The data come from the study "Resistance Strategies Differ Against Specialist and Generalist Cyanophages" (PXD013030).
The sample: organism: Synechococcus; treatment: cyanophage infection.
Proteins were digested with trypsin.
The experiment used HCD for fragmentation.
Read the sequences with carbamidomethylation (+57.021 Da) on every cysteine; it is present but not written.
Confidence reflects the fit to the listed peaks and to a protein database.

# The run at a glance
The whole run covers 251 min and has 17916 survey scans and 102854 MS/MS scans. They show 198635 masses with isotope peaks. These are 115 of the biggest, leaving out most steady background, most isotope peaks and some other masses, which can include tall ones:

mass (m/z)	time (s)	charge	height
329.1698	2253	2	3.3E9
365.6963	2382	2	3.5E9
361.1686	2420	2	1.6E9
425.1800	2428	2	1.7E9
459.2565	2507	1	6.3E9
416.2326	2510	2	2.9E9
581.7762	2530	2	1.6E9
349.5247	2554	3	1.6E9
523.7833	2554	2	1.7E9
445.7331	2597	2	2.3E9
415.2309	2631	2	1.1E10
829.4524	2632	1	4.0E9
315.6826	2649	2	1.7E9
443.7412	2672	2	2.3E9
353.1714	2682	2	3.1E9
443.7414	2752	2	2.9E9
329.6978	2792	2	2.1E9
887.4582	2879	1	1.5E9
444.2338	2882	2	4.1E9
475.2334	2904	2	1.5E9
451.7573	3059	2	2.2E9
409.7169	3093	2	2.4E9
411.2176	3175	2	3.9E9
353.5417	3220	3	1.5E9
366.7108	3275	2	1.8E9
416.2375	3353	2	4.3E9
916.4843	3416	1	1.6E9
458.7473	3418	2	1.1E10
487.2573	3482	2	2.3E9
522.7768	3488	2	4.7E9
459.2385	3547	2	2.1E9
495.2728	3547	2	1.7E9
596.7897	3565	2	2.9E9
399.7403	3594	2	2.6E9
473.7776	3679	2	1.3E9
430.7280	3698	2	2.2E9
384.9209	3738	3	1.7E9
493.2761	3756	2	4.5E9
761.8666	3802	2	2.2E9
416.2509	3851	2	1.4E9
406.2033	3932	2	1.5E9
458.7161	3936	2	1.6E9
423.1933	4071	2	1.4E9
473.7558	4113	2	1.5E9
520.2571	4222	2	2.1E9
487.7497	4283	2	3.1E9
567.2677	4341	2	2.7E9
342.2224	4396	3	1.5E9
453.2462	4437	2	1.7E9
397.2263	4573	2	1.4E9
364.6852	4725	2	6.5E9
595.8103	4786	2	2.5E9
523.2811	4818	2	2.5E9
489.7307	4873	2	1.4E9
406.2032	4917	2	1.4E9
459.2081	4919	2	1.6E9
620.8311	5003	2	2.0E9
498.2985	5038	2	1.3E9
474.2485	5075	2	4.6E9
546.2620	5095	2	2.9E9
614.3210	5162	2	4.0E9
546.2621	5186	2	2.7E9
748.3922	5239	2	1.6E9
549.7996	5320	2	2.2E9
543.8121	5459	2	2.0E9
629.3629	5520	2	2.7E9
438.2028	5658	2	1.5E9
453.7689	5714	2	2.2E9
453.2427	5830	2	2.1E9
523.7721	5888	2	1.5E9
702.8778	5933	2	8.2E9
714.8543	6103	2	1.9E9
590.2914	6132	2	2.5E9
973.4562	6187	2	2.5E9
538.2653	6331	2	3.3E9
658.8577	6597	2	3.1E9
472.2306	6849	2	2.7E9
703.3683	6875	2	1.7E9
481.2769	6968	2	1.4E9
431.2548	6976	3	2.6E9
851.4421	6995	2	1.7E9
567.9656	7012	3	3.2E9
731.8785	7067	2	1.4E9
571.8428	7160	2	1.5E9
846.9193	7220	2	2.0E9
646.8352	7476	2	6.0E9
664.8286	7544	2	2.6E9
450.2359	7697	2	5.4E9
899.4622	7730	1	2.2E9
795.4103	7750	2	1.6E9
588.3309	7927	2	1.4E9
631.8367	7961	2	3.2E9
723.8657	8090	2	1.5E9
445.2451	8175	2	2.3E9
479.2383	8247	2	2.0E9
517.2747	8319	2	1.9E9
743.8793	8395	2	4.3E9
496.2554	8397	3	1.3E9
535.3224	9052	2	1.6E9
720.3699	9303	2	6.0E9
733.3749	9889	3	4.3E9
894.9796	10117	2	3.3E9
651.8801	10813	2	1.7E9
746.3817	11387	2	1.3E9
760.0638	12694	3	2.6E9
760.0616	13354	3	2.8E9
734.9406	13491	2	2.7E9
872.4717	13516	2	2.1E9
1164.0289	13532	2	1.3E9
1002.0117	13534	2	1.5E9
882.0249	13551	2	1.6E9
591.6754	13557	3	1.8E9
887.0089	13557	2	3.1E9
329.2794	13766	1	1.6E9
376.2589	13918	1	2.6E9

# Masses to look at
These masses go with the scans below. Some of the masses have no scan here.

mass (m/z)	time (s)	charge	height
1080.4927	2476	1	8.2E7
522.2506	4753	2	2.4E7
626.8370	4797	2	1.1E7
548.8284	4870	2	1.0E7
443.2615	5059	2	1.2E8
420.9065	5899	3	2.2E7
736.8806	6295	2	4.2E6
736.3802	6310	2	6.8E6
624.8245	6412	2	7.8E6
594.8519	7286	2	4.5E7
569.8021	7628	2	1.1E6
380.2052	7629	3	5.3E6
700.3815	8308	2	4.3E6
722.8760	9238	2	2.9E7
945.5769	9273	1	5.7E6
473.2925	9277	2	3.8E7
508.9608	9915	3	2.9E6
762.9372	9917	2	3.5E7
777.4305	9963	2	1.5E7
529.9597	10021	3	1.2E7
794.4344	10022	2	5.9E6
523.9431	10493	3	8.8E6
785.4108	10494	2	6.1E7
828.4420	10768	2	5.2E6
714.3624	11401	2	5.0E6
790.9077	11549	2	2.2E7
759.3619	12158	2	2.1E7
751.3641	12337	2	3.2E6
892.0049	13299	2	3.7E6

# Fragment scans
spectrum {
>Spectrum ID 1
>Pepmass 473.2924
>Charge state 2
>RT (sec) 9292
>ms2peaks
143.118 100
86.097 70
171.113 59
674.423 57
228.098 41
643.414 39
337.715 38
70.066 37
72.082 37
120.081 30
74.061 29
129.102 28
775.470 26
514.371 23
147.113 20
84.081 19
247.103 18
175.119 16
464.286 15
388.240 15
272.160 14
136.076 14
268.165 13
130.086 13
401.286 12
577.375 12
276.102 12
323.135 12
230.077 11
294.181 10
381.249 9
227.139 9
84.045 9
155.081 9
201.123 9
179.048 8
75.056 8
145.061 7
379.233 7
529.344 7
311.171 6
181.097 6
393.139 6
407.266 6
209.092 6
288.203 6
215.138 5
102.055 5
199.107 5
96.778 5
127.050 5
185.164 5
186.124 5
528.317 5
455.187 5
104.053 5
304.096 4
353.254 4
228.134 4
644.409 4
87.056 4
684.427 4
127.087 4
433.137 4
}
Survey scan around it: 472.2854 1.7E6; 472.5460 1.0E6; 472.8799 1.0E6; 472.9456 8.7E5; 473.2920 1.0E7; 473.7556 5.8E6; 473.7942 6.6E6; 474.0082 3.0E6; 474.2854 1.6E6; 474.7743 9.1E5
Fragment ions: 147.113 y1 +K; 294.181 y2 +F; 407.266 y3 +L; 577.375 y5 +GL; 674.423 y6 +P; 337.715 y6++; 775.470 y7 +T; 388.240 y7++; 171.113 b2 +GI; 272.160 b3 +T; 129.102 y1-H2O; 130.086 y1-NH3; 379.233 y7-H2O++; 143.118 a2; 464.286 precursor-H2O++; 127.087 internal PG-CO; 155.081 internal PG; 181.097 internal TP-H2O; 199.107 internal TP; 215.138 internal IT; 268.165 internal PGL; 381.249 internal PGLL; 528.317 internal PGLLF; 70.066 immonium P; 74.061 immonium T; 84.081 immonium K-NH3; 86.097 immonium L/I; 120.081 immonium F
Best hit: GITPGLLFK (almost certain, 98%)

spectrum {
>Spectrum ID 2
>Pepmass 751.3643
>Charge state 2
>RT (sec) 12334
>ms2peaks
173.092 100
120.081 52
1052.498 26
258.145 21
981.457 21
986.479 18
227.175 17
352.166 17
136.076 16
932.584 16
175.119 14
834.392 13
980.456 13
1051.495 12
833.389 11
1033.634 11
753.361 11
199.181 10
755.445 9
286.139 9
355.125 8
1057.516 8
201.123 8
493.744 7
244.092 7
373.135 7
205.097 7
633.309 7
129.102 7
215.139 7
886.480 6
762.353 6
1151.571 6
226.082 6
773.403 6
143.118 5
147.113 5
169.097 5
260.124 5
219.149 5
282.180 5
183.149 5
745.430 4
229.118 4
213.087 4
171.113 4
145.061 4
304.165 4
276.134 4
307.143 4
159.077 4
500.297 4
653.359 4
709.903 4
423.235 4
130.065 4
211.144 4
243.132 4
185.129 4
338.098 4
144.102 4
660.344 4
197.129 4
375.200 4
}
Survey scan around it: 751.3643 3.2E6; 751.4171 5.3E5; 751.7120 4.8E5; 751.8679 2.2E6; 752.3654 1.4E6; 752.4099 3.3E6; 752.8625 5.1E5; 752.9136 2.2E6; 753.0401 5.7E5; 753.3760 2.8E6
Fragment ions: 175.119 y1 +R; 633.309 y5; 762.353 y6 +E; 833.389 y7 +A; 980.456 y8 +F; 1051.495 y9 +A; 205.097 b2 +FG; 352.166 b3 +F; 304.165 internal GFV; 375.200 internal GFVA; 120.081 immonium F
Best hit: FGFVAFAETWNGR (almost certain, 99%)

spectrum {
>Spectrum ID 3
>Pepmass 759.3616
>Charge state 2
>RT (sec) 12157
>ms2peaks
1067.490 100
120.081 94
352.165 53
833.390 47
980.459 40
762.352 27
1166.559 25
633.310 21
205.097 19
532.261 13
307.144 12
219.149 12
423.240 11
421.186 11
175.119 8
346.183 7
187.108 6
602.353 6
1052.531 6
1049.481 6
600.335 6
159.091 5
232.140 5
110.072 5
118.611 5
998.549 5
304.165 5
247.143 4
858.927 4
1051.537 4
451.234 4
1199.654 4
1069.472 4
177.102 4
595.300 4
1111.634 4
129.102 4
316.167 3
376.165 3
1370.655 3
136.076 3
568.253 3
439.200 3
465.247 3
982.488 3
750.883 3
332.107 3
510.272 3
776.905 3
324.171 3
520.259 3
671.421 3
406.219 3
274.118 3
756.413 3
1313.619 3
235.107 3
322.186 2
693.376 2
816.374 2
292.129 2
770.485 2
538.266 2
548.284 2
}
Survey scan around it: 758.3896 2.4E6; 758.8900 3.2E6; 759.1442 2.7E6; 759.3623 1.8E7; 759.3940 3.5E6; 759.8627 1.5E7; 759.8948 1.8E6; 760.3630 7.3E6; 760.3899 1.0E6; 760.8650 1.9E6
Fragment ions: none made
Best hit: unidentified

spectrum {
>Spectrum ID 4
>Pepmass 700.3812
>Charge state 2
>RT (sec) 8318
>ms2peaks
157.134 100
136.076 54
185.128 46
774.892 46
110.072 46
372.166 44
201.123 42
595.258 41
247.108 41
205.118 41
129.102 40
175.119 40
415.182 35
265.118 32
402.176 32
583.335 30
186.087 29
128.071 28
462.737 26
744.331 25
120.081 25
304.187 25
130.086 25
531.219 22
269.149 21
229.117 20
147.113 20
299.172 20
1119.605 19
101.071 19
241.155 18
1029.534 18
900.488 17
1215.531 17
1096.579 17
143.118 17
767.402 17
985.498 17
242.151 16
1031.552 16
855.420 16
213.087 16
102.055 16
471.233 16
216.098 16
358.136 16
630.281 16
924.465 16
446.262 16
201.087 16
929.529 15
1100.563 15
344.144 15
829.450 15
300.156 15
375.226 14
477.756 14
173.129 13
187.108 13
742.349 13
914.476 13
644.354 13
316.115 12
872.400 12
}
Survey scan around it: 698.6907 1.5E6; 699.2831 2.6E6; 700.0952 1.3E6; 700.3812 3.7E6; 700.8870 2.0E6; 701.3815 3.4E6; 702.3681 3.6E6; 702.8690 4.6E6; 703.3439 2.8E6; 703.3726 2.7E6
Fragment ions: 147.113 y1 +K; 375.226 y3 +T[+27.9949]V; 446.262 y4 +A; 929.529 y9; 583.335 y11++ +HV; 372.166 b3 +YAH; 471.233 b4 +V; 742.349 b7 +GDV; 477.756 b9++ +IV; 129.102 y1-H2O; 130.086 y1-NH3; 300.156 internal VAT[+27.9949]; 110.072 immonium H; 136.076 immonium Y
Best hit: YAHVGDVIVAT[+27.9949]VK (highly likely, 85%); or other (less likely, 15%)

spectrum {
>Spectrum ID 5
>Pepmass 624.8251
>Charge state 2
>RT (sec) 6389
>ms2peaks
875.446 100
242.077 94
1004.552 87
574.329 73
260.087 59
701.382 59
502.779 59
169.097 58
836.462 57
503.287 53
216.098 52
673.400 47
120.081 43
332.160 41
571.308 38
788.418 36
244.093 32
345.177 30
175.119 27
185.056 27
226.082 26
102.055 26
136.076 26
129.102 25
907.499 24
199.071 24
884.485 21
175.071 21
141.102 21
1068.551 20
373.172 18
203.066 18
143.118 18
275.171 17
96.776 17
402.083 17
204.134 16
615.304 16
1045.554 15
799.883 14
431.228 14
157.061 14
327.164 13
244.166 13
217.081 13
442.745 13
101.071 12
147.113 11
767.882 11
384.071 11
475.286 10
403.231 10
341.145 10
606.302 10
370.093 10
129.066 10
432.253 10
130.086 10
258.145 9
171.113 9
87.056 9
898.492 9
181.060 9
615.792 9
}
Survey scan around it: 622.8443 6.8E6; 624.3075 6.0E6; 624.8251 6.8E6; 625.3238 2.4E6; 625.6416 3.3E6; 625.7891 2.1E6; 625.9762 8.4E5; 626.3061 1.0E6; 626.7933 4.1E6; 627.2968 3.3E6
Fragment ions: 175.119 y1 +R; 574.329 y6; 673.400 y7 +V; 836.462 y8 +Y; 907.499 y9 +A; 1004.552 y10 +P; 502.779 y10++; 244.093 b2 +NE; 341.145 b3 +P; 226.082 b2-H2O; 87.056 a1; 216.098 a2; 258.145 internal VAS; 332.160 internal PAY; 431.228 internal PAYV; 102.055 immonium E; 136.076 immonium Y
Best hit: NEPAYVASVAAR selected as M+1 (almost certain, 99%)

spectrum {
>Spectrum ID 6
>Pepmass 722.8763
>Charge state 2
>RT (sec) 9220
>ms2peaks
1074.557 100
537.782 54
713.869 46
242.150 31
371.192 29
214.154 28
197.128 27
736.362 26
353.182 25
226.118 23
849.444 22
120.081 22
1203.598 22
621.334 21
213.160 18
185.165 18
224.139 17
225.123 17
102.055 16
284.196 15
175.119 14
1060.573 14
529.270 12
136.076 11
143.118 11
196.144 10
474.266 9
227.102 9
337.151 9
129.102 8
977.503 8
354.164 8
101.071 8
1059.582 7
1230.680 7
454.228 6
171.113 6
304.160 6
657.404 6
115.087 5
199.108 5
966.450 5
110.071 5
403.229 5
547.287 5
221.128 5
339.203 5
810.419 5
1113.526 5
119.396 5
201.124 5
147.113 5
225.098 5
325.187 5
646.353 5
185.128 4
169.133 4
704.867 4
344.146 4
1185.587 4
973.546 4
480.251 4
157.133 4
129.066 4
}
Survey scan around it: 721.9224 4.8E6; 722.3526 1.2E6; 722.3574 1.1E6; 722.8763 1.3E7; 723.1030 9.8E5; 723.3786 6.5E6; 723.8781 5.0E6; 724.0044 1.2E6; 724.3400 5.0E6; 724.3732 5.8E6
Fragment ions: 175.119 y1 +R; 304.160 y2 +E; 403.229 y3 +V; 474.266 y4 +A; 621.334 y5 +F; 736.362 y6 +D; 849.444 y7 +L; 977.503 y8 +Q; 1074.557 y9 +P; 537.782 y9++; 1203.598 y10 +E; 242.150 b2 +QL; 371.192 b3 +E; 480.251 y8-H2O++; 529.270 y9-NH3++; 1185.587 y10-H2O; 224.139 b2-H2O; 225.123 b2-NH3; 353.182 b3-H2O; 354.164 b3-NH3; 101.071 a1; 214.154 a2; 713.869 precursor-H2O++; 143.118 internal AV-CO; 171.113 internal AV; 199.108 internal EP-CO; 226.118 internal PQ; 227.102 internal EP; 339.203 internal PQL; 454.228 internal PQLD; 102.055 immonium E; 120.081 immonium F
Best hit: QLEPQLDFAVER (almost certain, 99%)

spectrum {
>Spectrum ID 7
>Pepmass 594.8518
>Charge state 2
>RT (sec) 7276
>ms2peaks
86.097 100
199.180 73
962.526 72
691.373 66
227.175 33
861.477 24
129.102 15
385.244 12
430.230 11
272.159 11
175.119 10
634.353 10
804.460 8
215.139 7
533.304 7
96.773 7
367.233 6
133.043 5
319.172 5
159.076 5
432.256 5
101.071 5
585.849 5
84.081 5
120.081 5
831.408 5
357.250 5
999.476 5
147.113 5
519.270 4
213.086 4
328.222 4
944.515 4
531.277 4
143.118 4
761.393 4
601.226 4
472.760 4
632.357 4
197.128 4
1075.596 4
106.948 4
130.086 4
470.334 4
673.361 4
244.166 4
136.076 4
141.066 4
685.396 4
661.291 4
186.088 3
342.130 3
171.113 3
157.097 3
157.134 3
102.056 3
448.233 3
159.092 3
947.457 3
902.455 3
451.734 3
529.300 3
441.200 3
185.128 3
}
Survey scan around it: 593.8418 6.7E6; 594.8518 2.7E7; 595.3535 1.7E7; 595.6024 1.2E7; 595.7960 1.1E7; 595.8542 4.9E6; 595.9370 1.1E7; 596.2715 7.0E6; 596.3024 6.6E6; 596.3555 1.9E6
Fragment ions: 175.119 y1 +R; 319.172 y3 +SG; 432.256 y4 +L; 533.304 y5 +T; 634.353 y6 +T; 691.373 y7 +G; 804.460 y8 +I; 861.477 y9 +G; 962.526 y10 +T; 227.175 b2 +II; 328.222 b3 +T; 385.244 b4 +G; 673.361 y7-H2O; 944.515 y10-H2O; 472.760 y10-H2O++; 529.300 y11-H2O++; 367.233 b4-H2O; 199.180 a2; 357.250 a4; 585.849 precursor-H2O++; 141.066 internal TG-H2O; 143.118 internal GI-CO; 159.076 internal TG; 171.113 internal GI; 197.128 internal IT-H2O; 215.139 internal IT; 272.159 internal ITG; 86.097 immonium L/I
Best hit: IITGIGTTLSGR (almost certain, 99%)

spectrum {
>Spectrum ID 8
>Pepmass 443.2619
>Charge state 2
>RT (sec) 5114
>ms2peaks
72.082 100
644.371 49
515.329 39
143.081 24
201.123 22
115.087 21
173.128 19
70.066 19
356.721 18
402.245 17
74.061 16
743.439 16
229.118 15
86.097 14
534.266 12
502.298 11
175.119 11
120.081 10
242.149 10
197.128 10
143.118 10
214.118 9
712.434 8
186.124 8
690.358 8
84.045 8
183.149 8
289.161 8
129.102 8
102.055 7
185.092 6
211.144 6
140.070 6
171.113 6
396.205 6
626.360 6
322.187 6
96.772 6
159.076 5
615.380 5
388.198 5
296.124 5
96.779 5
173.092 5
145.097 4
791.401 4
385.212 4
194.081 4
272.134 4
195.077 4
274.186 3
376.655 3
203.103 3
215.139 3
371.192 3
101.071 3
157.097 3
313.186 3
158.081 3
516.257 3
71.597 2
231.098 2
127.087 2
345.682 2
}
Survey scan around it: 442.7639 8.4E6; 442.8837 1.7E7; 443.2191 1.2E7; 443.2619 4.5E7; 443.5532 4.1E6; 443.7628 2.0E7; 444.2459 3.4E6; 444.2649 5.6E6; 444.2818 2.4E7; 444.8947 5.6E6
Fragment ions: 175.119 y1 +R; 289.161 y2 +N; 402.245 y3 +I; 515.329 y4 +L; 644.371 y5 +E; 743.439 y6 +V; 143.081 b2 +AA; 242.149 b3 +V; 371.192 b4 +E; 272.134 y2-NH3; 626.360 y5-H2O; 115.087 a2; 143.118 internal AV-CO; 171.113 internal AV; 201.123 internal VE-CO; 229.118 internal VE; 72.082 immonium V; 84.045 immonium E-H2O; 86.097 immonium L/I; 102.055 immonium E
Best hit: AAVELINR (almost certain, 99%)

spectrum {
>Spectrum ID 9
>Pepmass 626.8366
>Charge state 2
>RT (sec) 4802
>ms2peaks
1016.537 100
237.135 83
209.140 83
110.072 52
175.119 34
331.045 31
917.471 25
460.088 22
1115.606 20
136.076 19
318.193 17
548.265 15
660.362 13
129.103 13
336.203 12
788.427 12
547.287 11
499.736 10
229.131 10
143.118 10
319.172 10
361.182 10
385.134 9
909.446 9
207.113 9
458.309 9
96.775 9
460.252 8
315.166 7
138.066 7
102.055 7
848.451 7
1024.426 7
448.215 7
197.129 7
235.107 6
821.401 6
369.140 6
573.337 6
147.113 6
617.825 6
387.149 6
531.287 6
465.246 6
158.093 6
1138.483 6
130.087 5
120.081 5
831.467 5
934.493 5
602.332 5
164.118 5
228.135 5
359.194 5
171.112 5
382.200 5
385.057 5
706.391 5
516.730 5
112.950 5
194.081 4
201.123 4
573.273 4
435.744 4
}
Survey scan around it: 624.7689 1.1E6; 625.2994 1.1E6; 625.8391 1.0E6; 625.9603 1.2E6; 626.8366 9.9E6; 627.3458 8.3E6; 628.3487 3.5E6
Fragment ions: 175.119 y1 +R; 319.172 y3 +SG; 448.215 y4 +E; 547.287 y5 +V; 660.362 y6 +L; 788.427 y7 +Q; 917.471 y8 +E; 1016.537 y9 +V; 1115.606 y10 +V; 237.135 b2 +HV; 336.203 b3 +V; 465.246 b4 +E; 706.391 b6 +QL; 934.493 b8 +VE; 158.093 y1-NH3; 318.193 b3-H2O; 209.140 a2; 617.825 precursor-H2O++; 102.055 immonium E; 110.072 immonium H
Best hit: HVVEQLVESGR (almost certain, 99%)

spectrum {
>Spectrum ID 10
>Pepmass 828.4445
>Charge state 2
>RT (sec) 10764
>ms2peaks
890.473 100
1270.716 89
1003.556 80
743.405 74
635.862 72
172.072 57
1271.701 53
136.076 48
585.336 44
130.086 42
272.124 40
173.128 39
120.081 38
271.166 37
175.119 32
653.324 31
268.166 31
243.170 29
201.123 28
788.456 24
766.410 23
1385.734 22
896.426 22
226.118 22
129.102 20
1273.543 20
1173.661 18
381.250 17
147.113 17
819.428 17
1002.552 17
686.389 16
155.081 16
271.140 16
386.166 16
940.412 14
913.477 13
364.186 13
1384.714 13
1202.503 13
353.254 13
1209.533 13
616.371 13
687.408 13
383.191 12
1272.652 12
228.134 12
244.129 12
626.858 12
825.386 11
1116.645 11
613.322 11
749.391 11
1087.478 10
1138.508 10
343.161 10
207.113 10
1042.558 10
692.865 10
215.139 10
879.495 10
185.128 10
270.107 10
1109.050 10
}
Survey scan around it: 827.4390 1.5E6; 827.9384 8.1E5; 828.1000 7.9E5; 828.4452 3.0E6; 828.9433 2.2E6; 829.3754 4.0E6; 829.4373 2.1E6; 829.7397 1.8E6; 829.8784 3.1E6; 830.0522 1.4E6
Fragment ions: 175.119 y1 +R; 585.336 y5; 686.389 y6 +T; 743.405 y7 +G; 890.473 y8 +F; 1003.556 y9 +L; 1116.645 y10 +L; 1173.661 y11 +G; 1270.716 y12 +P; 635.862 y12++; 1385.734 y13 +D; 172.072 b2 +GN; 271.140 b3 +V; 386.166 b4 +D; 653.324 b7 +PGL; 766.410 b8 +L; 913.477 b9 +F; 626.858 y12-H2O++; 819.428 precursor-H2O++; 155.081 internal PG; 185.128 internal AI; 268.166 internal PGL; 270.107 internal DPG; 381.250 internal PGLL; 383.191 internal DPGL; 120.081 immonium F
Best hit: GNVDPGLLFGTPEAIR (almost certain, 99%)

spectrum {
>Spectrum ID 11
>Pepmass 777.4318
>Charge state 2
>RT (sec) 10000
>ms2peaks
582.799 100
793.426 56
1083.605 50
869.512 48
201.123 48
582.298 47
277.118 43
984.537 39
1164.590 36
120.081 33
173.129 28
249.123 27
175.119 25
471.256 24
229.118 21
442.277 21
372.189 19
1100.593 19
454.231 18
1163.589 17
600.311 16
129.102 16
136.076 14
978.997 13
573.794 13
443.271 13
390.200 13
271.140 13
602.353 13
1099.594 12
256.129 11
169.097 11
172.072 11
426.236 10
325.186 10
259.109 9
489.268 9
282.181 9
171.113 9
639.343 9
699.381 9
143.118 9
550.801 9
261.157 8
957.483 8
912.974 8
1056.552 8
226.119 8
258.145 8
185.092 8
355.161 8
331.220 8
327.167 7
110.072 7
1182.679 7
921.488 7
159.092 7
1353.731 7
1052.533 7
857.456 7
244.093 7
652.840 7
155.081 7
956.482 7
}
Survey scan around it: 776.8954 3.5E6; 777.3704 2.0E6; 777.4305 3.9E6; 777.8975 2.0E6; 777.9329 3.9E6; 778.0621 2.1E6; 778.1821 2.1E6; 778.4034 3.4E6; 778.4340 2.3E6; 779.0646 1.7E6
Fragment ions: 261.157 y3 +GGK; 489.268 y5 +ID; 602.353 y6 +I; 869.512 y9 +PAV; 984.537 y10 +D; 1083.605 y11 +V; 1182.679 y12 +V; 1353.731 y14 +GN; 201.123 b2 +SL; 258.145 b3 +G; 372.189 b4 +N; 471.256 b5 +V; 129.102 y1-H2O; 355.161 b4-NH3; 454.231 b5-NH3; 173.129 a2; 271.140 internal GNV
Best hit: SLGNVVDPAVIIDGGK (almost certain, 99%)

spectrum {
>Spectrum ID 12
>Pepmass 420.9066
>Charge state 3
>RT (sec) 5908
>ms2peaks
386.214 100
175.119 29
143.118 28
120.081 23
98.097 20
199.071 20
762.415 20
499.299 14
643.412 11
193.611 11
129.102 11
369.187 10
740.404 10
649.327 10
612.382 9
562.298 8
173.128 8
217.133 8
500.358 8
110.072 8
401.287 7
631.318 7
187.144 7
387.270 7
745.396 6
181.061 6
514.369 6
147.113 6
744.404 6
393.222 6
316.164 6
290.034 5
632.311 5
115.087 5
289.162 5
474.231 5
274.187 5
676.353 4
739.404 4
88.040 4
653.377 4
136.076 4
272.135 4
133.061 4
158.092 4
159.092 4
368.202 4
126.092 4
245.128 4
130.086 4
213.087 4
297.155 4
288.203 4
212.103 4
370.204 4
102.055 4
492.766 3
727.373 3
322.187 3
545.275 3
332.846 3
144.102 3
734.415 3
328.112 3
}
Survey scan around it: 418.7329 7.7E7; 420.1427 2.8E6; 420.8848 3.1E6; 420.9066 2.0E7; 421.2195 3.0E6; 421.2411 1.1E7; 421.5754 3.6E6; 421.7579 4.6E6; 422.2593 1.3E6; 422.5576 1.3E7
Fragment ions: 175.119 y1 +R; 289.162 y2 +N; 386.214 y3 +P; 193.611 y3++; 499.299 y4 +I; 612.382 y5 +L; 562.298 b5; 649.327 b6 +S; 762.415 b7 +L; 158.092 y1-NH3; 272.135 y2-NH3; 368.202 y3-H2O; 369.187 y3-NH3; 474.231 b4-NH3; 545.275 b5-NH3; 631.318 b6-H2O; 316.164 b6-H2O++; 744.404 b7-H2O; 734.415 a7; 212.103 internal PN; 120.081 immonium F
Best hit: KTFNASLIPNR (almost certain, 99%)

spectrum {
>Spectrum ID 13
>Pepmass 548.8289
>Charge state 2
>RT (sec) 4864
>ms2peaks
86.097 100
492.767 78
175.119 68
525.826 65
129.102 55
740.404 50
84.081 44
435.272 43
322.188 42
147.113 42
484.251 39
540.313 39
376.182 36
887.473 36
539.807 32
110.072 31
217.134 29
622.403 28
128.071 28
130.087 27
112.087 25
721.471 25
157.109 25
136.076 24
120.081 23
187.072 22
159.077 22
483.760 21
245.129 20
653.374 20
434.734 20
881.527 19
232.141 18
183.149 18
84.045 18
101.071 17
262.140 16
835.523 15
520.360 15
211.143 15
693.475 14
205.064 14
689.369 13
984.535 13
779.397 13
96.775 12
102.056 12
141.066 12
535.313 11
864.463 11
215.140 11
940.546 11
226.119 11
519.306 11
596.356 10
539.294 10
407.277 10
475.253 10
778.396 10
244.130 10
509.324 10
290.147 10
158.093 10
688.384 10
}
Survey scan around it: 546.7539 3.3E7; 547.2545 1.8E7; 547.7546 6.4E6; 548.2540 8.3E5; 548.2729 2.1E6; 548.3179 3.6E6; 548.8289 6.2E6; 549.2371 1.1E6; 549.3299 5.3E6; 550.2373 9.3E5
Fragment ions: 147.113 y1 +K; 262.140 y2 +S[+27.9949]; 376.182 y4 +GG; 475.253 y5 +V; 940.546 y10; 509.324 b5; 622.403 b6 +I; 721.471 b7 +V; 835.523 b9 +GG; 129.102 y1-H2O; 130.087 y1-NH3; 244.130 y2-H2O; 693.475 a7; 540.313 precursor-NH3++; 84.081 immonium K-NH3; 86.097 immonium L/I; 112.087 immonium R-NH3
Best hit: RPLAAIVGGS[+27.9949]K (highly likely, 90%)

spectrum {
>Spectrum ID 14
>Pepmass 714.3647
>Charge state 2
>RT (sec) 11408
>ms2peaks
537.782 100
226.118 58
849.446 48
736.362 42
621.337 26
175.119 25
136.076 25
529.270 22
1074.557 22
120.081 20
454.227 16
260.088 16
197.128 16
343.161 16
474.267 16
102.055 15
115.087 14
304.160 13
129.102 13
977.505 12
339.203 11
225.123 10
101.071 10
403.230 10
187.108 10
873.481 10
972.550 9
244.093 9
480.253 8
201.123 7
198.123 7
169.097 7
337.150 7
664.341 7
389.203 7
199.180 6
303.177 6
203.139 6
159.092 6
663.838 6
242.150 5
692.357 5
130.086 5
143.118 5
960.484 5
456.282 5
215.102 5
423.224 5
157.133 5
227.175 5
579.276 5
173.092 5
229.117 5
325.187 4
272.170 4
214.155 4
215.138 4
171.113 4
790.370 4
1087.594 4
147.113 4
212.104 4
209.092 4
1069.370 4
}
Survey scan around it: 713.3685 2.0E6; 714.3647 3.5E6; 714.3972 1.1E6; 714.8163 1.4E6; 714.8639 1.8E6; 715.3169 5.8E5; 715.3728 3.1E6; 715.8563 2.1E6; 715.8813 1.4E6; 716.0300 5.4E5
Relative to scan 6, the neutral mass is about 17.02 Da lighter. The peaks in common include that scan's y3, y4, y5, y6, y7, y8, y9 and y9++. Shifted by that mass: scan 6's b2 to 225.123.
Fragment ions: 175.119 y1 +R; 304.160 y2 +E; 403.230 y3 +V; 474.267 y4 +A; 621.337 y5 +F; 736.362 y6 +D; 849.446 y7 +L; 977.505 y8 +Q; 1074.557 y9 +P; 537.782 y9++; 225.123 b2 +[-17.0265]-QL; 579.276 b5 +EPQ; 692.357 b6 +L; 960.484 y8-NH3; 480.253 y8-H2O++; 529.270 y9-NH3++; 197.128 a2; 143.118 internal AV-CO; 171.113 internal AV; 198.123 internal PQ-CO; 201.123 internal LD-CO; 214.155 internal QL-CO; 226.118 internal PQ; 229.117 internal LD; 242.150 internal QL; 339.203 internal PQL; 454.227 internal PQLD; 101.071 immonium Q; 102.055 immonium E; 120.081 immonium F
Best hit: [-17.0265]-QLEPQLDFAVER (almost certain, 99%)

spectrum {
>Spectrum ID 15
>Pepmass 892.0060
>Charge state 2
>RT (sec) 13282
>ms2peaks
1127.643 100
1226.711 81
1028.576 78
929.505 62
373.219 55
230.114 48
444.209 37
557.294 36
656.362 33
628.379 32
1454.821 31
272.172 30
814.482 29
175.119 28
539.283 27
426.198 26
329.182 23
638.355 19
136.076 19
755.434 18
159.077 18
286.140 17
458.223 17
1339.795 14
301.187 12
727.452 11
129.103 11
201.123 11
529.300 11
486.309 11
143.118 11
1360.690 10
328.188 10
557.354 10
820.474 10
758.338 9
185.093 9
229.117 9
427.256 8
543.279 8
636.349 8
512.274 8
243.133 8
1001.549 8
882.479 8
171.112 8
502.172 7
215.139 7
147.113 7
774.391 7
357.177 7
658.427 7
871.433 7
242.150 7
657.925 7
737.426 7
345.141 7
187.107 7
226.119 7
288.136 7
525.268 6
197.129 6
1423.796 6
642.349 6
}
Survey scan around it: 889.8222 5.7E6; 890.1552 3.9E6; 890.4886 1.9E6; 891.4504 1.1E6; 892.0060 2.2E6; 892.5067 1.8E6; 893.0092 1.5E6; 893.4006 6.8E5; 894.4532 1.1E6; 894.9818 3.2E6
Fragment ions: 175.119 y1 +R; 272.172 y2 +P; 373.219 y3 +T; 486.309 y4 +L; 628.379 y6 +AA; 727.452 y7 +V; 814.482 y8 +S; 929.505 y9 +D; 1028.576 y10 +V; 1127.643 y11 +V; 1226.711 y12 +V; 1339.795 y13 +I; 1454.821 y14 +D; 159.077 b2 +SA; 230.114 b3 +A; 329.182 b4 +V; 444.209 b5 +D; 557.294 b6 +I; 656.362 b7 +V; 755.434 b8 +V; 426.198 b5-H2O; 539.283 b6-H2O; 638.355 b7-H2O; 737.426 b8-H2O; 301.187 a4; 529.300 a6; 143.118 internal AV-CO; 171.112 internal AV; 187.107 internal SV; 197.129 internal LT-H2O; 201.123 internal DI-CO; 215.139 internal LT; 229.117 internal DI; 242.150 internal AAV; 286.140 internal AVD; 328.188 internal VDI; 357.177 internal AAVD; 427.256 internal VDIV
Best hit: SAAVDIVVVDSVAALTPR (almost certain, 99%)

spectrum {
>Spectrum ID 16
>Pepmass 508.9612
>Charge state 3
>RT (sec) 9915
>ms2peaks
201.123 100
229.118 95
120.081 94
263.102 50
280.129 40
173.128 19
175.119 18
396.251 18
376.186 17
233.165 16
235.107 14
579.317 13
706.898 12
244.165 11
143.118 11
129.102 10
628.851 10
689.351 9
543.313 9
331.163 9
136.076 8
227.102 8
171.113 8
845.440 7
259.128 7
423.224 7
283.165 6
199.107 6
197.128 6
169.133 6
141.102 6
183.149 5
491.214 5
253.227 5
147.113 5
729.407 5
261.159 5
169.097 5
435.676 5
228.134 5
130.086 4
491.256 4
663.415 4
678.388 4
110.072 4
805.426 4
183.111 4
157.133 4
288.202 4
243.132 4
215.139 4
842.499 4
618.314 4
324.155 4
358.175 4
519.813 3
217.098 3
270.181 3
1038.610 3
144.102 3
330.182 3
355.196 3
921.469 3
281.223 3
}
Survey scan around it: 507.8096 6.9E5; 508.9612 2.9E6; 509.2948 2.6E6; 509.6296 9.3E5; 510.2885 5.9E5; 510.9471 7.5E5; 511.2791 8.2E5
Fragment ions: 147.113 y1 +K; 244.165 y2 +P; 543.313 y5 +AVE; 729.407 y7 +SV; 842.499 y8 +I; 1038.610 y10 +PV; 519.813 y10++; 261.159 b2 +FI; 129.102 y1-H2O; 130.086 y1-NH3; 355.196 y3-H2O; 233.165 a2; 270.181 internal VAV; 324.155 internal PEP; 423.224 internal PEPV; 120.081 immonium F
Best hit: FIPEPVISVAVEPK (highly likely, 85%); or other (less likely, 15%)

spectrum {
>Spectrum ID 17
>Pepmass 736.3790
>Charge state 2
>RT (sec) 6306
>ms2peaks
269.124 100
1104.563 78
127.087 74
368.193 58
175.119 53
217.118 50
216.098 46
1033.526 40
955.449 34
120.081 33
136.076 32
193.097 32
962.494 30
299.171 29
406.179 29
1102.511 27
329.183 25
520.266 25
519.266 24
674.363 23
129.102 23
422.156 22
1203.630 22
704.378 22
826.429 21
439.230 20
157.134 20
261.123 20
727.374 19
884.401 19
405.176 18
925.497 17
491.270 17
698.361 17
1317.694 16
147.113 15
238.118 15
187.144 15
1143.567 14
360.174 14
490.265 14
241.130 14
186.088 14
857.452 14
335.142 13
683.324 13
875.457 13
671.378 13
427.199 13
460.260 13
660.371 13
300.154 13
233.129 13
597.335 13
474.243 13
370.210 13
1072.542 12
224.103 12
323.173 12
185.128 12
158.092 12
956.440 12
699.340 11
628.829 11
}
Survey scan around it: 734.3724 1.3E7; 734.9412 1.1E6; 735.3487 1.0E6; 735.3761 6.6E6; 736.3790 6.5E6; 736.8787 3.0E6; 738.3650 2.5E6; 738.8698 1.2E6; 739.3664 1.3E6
Fragment ions: 175.119 y1 +R; 460.260 y3 +WV; 597.335 y4 +H; 698.361 y5 +T; 826.429 y6 +Q; 925.497 y7 +V; 1072.542 y8 +M[+15.9949]; 1143.567 y9 +A; 628.829 y10++ +L; 216.098 b2 +SQ; 329.183 b3 +L; 158.092 y1-NH3; 704.378 precursor-CH4SO++; 727.374 precursor-H2O++
Best hit: SQLAM[+15.9949]VQTHWVR (almost certain, 99%)

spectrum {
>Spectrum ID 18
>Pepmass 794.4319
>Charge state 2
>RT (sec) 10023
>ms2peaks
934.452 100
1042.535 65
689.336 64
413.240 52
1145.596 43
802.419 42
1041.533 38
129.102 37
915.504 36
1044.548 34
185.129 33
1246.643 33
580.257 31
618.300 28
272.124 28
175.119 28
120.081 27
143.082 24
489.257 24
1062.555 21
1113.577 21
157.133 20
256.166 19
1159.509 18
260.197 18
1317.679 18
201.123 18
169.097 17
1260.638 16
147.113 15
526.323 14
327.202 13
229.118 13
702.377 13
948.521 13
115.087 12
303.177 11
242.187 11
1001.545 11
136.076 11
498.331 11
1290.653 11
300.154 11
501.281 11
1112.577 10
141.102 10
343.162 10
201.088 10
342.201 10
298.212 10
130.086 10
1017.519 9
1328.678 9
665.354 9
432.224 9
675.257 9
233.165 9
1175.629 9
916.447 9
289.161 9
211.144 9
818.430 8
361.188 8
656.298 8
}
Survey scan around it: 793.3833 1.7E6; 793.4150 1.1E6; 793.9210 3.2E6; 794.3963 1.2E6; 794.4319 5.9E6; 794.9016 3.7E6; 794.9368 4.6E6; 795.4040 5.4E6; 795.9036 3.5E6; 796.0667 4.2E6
Fragment ions: 147.113 y1 +K; 260.197 y2 +I; 665.354 y5 +EFE; 934.452 y8 +PGD; 1062.555 y9 +K; 1175.629 y10 +L; 1290.653 y11 +D; 702.377 y12++ +L; 185.129 b2 +AL; 298.212 b3 +L; 413.240 b4 +D; 526.323 b5 +L; 1328.678 b12; 129.102 y1-H2O; 130.086 y1-NH3; 242.187 y2-H2O; 916.447 y8-H2O; 1044.548 y9-H2O; 157.133 a2; 498.331 a5; 342.201 internal LLD; 120.081 immonium F
Best hit: ALLDLKPGDEFEIK (almost certain, 99%)

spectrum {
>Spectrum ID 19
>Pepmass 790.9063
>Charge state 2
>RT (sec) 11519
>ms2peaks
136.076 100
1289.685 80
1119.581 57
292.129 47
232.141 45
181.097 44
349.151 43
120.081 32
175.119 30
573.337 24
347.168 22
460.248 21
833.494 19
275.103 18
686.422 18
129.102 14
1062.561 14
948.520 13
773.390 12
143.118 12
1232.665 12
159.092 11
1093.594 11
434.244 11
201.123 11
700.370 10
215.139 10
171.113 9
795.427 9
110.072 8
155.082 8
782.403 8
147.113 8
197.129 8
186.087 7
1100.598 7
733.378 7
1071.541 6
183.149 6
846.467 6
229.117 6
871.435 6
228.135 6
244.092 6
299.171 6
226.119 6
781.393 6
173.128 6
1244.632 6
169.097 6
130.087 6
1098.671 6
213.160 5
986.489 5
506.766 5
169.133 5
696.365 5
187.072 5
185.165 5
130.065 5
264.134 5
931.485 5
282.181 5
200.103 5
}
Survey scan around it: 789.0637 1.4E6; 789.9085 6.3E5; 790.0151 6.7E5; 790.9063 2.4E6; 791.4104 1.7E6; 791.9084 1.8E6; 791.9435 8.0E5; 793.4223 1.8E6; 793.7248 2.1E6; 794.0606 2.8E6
Fragment ions: 175.119 y1 +R; 232.141 y2 +G; 347.168 y3 +D; 460.248 y4 +I; 573.337 y5 +L; 686.422 y6 +L; 833.494 y7 +F; 948.520 y8 +D; 1062.561 y9 +N; 1119.581 y10 +G; 1232.665 y11 +L; 1289.685 y12 +G; 292.129 b2 +YQ; 349.151 b3 +G; 931.485 y8-NH3; 700.370 y13-H2O++; 275.103 b2-NH3; 264.134 a2; 143.118 internal GL-CO; 171.113 internal GL; 186.087 internal QG; 201.123 internal ID-CO; 228.135 internal GLG; 229.117 internal ID; 299.171 internal QGL; 120.081 immonium F; 136.076 immonium Y
Best hit: YQGLGNDFLLIDGR (about even, 50%); or YQGLGNDFLLLDGR (about even, 50%)
These differ only by I and L, which have the same mass.

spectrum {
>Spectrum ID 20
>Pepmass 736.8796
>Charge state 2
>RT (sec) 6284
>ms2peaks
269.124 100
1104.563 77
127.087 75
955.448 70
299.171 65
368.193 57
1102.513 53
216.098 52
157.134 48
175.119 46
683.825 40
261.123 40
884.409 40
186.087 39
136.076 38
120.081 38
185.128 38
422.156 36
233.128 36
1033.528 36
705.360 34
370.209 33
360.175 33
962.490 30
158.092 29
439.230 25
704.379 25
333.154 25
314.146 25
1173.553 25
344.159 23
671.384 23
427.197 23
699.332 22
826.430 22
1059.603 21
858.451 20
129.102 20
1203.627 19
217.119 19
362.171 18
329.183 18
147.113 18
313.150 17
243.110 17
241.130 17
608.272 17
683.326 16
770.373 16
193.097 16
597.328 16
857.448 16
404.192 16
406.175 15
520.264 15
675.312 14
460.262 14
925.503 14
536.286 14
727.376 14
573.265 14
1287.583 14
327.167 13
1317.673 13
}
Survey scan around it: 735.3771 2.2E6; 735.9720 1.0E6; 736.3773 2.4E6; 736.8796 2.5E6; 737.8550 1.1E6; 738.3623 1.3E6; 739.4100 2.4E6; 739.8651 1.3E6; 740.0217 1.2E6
Fragment ions: 175.119 y1 +R; 460.262 y3 +WV; 597.328 y4 +H; 826.430 y6 +QT; 925.503 y7 +V; 216.098 b2 +SQ; 329.183 b3 +L; 158.092 y1-NH3; 704.379 precursor-CH4SO++; 727.376 precursor-H2O++
Best hit: SQLAM[+15.9949]VQTHWVR selected as M+1 (highly likely, 85%); or other (less likely, 15%)

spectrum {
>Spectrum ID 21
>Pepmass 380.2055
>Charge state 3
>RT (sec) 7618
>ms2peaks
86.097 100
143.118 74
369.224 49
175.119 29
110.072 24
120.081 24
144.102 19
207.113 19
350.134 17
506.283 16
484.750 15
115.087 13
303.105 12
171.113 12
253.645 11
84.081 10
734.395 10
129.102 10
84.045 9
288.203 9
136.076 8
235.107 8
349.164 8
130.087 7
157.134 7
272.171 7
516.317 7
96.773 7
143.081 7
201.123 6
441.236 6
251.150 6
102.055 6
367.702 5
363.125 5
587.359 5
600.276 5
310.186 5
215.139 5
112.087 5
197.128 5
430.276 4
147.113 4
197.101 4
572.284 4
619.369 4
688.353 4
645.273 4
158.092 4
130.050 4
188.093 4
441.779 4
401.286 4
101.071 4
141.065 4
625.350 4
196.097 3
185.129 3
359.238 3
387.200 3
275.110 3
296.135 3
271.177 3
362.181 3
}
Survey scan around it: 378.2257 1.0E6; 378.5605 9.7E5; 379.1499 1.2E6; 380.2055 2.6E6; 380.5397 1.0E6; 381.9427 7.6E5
Fragment ions: 175.119 y1 +R; 272.171 y2 +P; 369.224 y3 +P; 506.283 y4 +H; 253.645 y4++; 619.369 y5 +I; 310.186 y5++; 734.395 y6 +D; 367.702 y6++; 441.236 y7++ +F; 484.750 y8++ +S; 171.113 b2 +GI; 158.092 y1-NH3; 387.200 b4-H2O; 143.118 a2; 201.123 internal IS; 207.113 internal SF-CO; 235.107 internal SF; 251.150 internal IH; 350.134 internal SFD; 86.097 immonium L/I; 110.072 immonium H; 112.087 immonium R-NH3; 120.081 immonium F
Best hit: GISFDIHPPR (almost certain, 99%)

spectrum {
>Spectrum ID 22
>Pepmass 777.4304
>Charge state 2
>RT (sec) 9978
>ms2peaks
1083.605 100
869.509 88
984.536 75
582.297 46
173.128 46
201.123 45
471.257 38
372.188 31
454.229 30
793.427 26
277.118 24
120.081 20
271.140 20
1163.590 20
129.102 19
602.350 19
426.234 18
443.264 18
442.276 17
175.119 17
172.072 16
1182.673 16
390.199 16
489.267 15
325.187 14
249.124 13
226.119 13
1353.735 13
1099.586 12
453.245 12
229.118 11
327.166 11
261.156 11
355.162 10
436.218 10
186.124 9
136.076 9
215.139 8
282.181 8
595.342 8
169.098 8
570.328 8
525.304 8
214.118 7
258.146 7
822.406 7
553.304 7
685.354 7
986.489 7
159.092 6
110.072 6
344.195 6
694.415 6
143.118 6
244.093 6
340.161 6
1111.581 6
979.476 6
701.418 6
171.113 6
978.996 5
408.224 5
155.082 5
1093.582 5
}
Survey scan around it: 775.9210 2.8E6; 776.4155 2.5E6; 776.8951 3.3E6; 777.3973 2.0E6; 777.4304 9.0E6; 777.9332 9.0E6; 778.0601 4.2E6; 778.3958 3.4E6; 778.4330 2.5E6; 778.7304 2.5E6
Same precursor as scan 11 and at about the same time. Shared peaks include scan 11's y3, y5, y6, y9, y10, y11, y12 and y14.
Fragment ions: 261.156 y3 +GGK; 489.267 y5 +ID; 602.350 y6 +I; 701.418 y7 +V; 869.509 y9 +PA; 984.536 y10 +D; 1083.605 y11 +V; 1182.673 y12 +V; 1353.735 y14 +GN; 201.123 b2 +SL; 258.146 b3 +G; 372.188 b4 +N; 471.257 b5 +V; 570.328 b6 +V; 685.354 b7 +D; 129.102 y1-H2O; 186.124 y2-H2O; 355.162 b4-NH3; 453.245 b5-H2O; 454.229 b5-NH3; 173.128 a2; 344.195 a4; 443.264 a5; 143.118 internal LG-CO; 169.098 internal PA; 171.113 internal LG; 172.072 internal GN; 214.118 internal NV; 229.118 internal ID; 271.140 internal GNV
Best hit: SLGNVVDPAVIIDGGK (almost certain, 99%)

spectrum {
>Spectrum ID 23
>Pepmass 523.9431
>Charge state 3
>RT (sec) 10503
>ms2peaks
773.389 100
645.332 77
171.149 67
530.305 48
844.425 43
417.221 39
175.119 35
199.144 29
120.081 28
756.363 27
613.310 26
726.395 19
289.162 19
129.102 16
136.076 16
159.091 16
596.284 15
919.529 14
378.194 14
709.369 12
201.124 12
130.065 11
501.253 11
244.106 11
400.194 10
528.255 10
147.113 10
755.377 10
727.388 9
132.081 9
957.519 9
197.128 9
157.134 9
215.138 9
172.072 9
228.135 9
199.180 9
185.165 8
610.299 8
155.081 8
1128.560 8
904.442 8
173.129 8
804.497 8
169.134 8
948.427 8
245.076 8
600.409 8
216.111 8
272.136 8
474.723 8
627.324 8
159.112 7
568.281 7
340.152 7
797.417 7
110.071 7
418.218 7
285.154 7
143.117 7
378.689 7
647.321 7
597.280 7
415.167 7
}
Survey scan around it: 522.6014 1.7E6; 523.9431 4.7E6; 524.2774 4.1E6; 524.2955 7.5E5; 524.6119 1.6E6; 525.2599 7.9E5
Fragment ions: 175.119 y1 +R; 289.162 y2 +N; 417.221 y3 +Q; 530.305 y4 +L; 645.332 y5 +D; 773.389 y6 +Q; 844.425 y7 +A; 957.519 y8 +L; 199.144 b2 +VV; 613.310 b6; 726.395 b7 +L; 272.136 y2-NH3; 400.194 y3-NH3; 627.324 y5-H2O; 755.377 y6-H2O; 756.363 y6-NH3; 378.194 y6-H2O++; 378.689 y6-NH3++; 596.284 b6-NH3; 709.369 b7-NH3; 171.149 a2; 172.072 internal GN; 216.111 internal GW-CO; 228.135 internal NL; 244.106 internal GW; 285.154 internal GNL; 159.091 immonium W
Best hit: VVGWGNLAQDLQNR (almost certain, 99%)

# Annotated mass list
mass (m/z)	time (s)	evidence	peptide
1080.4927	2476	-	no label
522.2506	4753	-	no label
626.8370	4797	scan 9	HVVEQLVESGR
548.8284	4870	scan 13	RPLAAIVGGS[+27.9949]K
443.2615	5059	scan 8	AAVELINR
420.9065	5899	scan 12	KTFNASLIPNR
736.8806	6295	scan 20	SQLAM[+15.9949]VQTHWVR selected as M+1
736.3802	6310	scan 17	SQLAM[+15.9949]VQTHWVR
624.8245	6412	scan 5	NEPAYVASVAAR selected as M+1
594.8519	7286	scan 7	IITGIGTTLSGR
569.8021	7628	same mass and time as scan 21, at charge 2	GISFDIHPPR
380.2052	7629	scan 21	GISFDIHPPR
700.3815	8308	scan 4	YAHVGDVIVAT[+27.9949]VK
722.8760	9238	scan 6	QLEPQLDFAVER
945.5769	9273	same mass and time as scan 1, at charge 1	GITPGLLFK
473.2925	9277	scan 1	GITPGLLFK
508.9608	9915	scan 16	FIPEPVISVAVEPK
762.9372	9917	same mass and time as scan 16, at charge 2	FIPEPVISVAVEPK
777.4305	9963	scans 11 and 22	SLGNVVDPAVIIDGGK
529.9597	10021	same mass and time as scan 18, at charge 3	ALLDLKPGDEFEIK
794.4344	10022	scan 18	ALLDLKPGDEFEIK
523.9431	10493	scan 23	VVGWGNLAQDLQNR
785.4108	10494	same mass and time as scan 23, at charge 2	VVGWGNLAQDLQNR
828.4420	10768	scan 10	GNVDPGLLFGTPEAIR
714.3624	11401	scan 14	[-17.0265]-QLEPQLDFAVER
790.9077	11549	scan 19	YQGLGNDFLLIDGR (I or L uncertain)
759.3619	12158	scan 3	no label
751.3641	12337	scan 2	FGFVAFAETWNGR
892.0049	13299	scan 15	SAAVDIVVVDSVAALTPR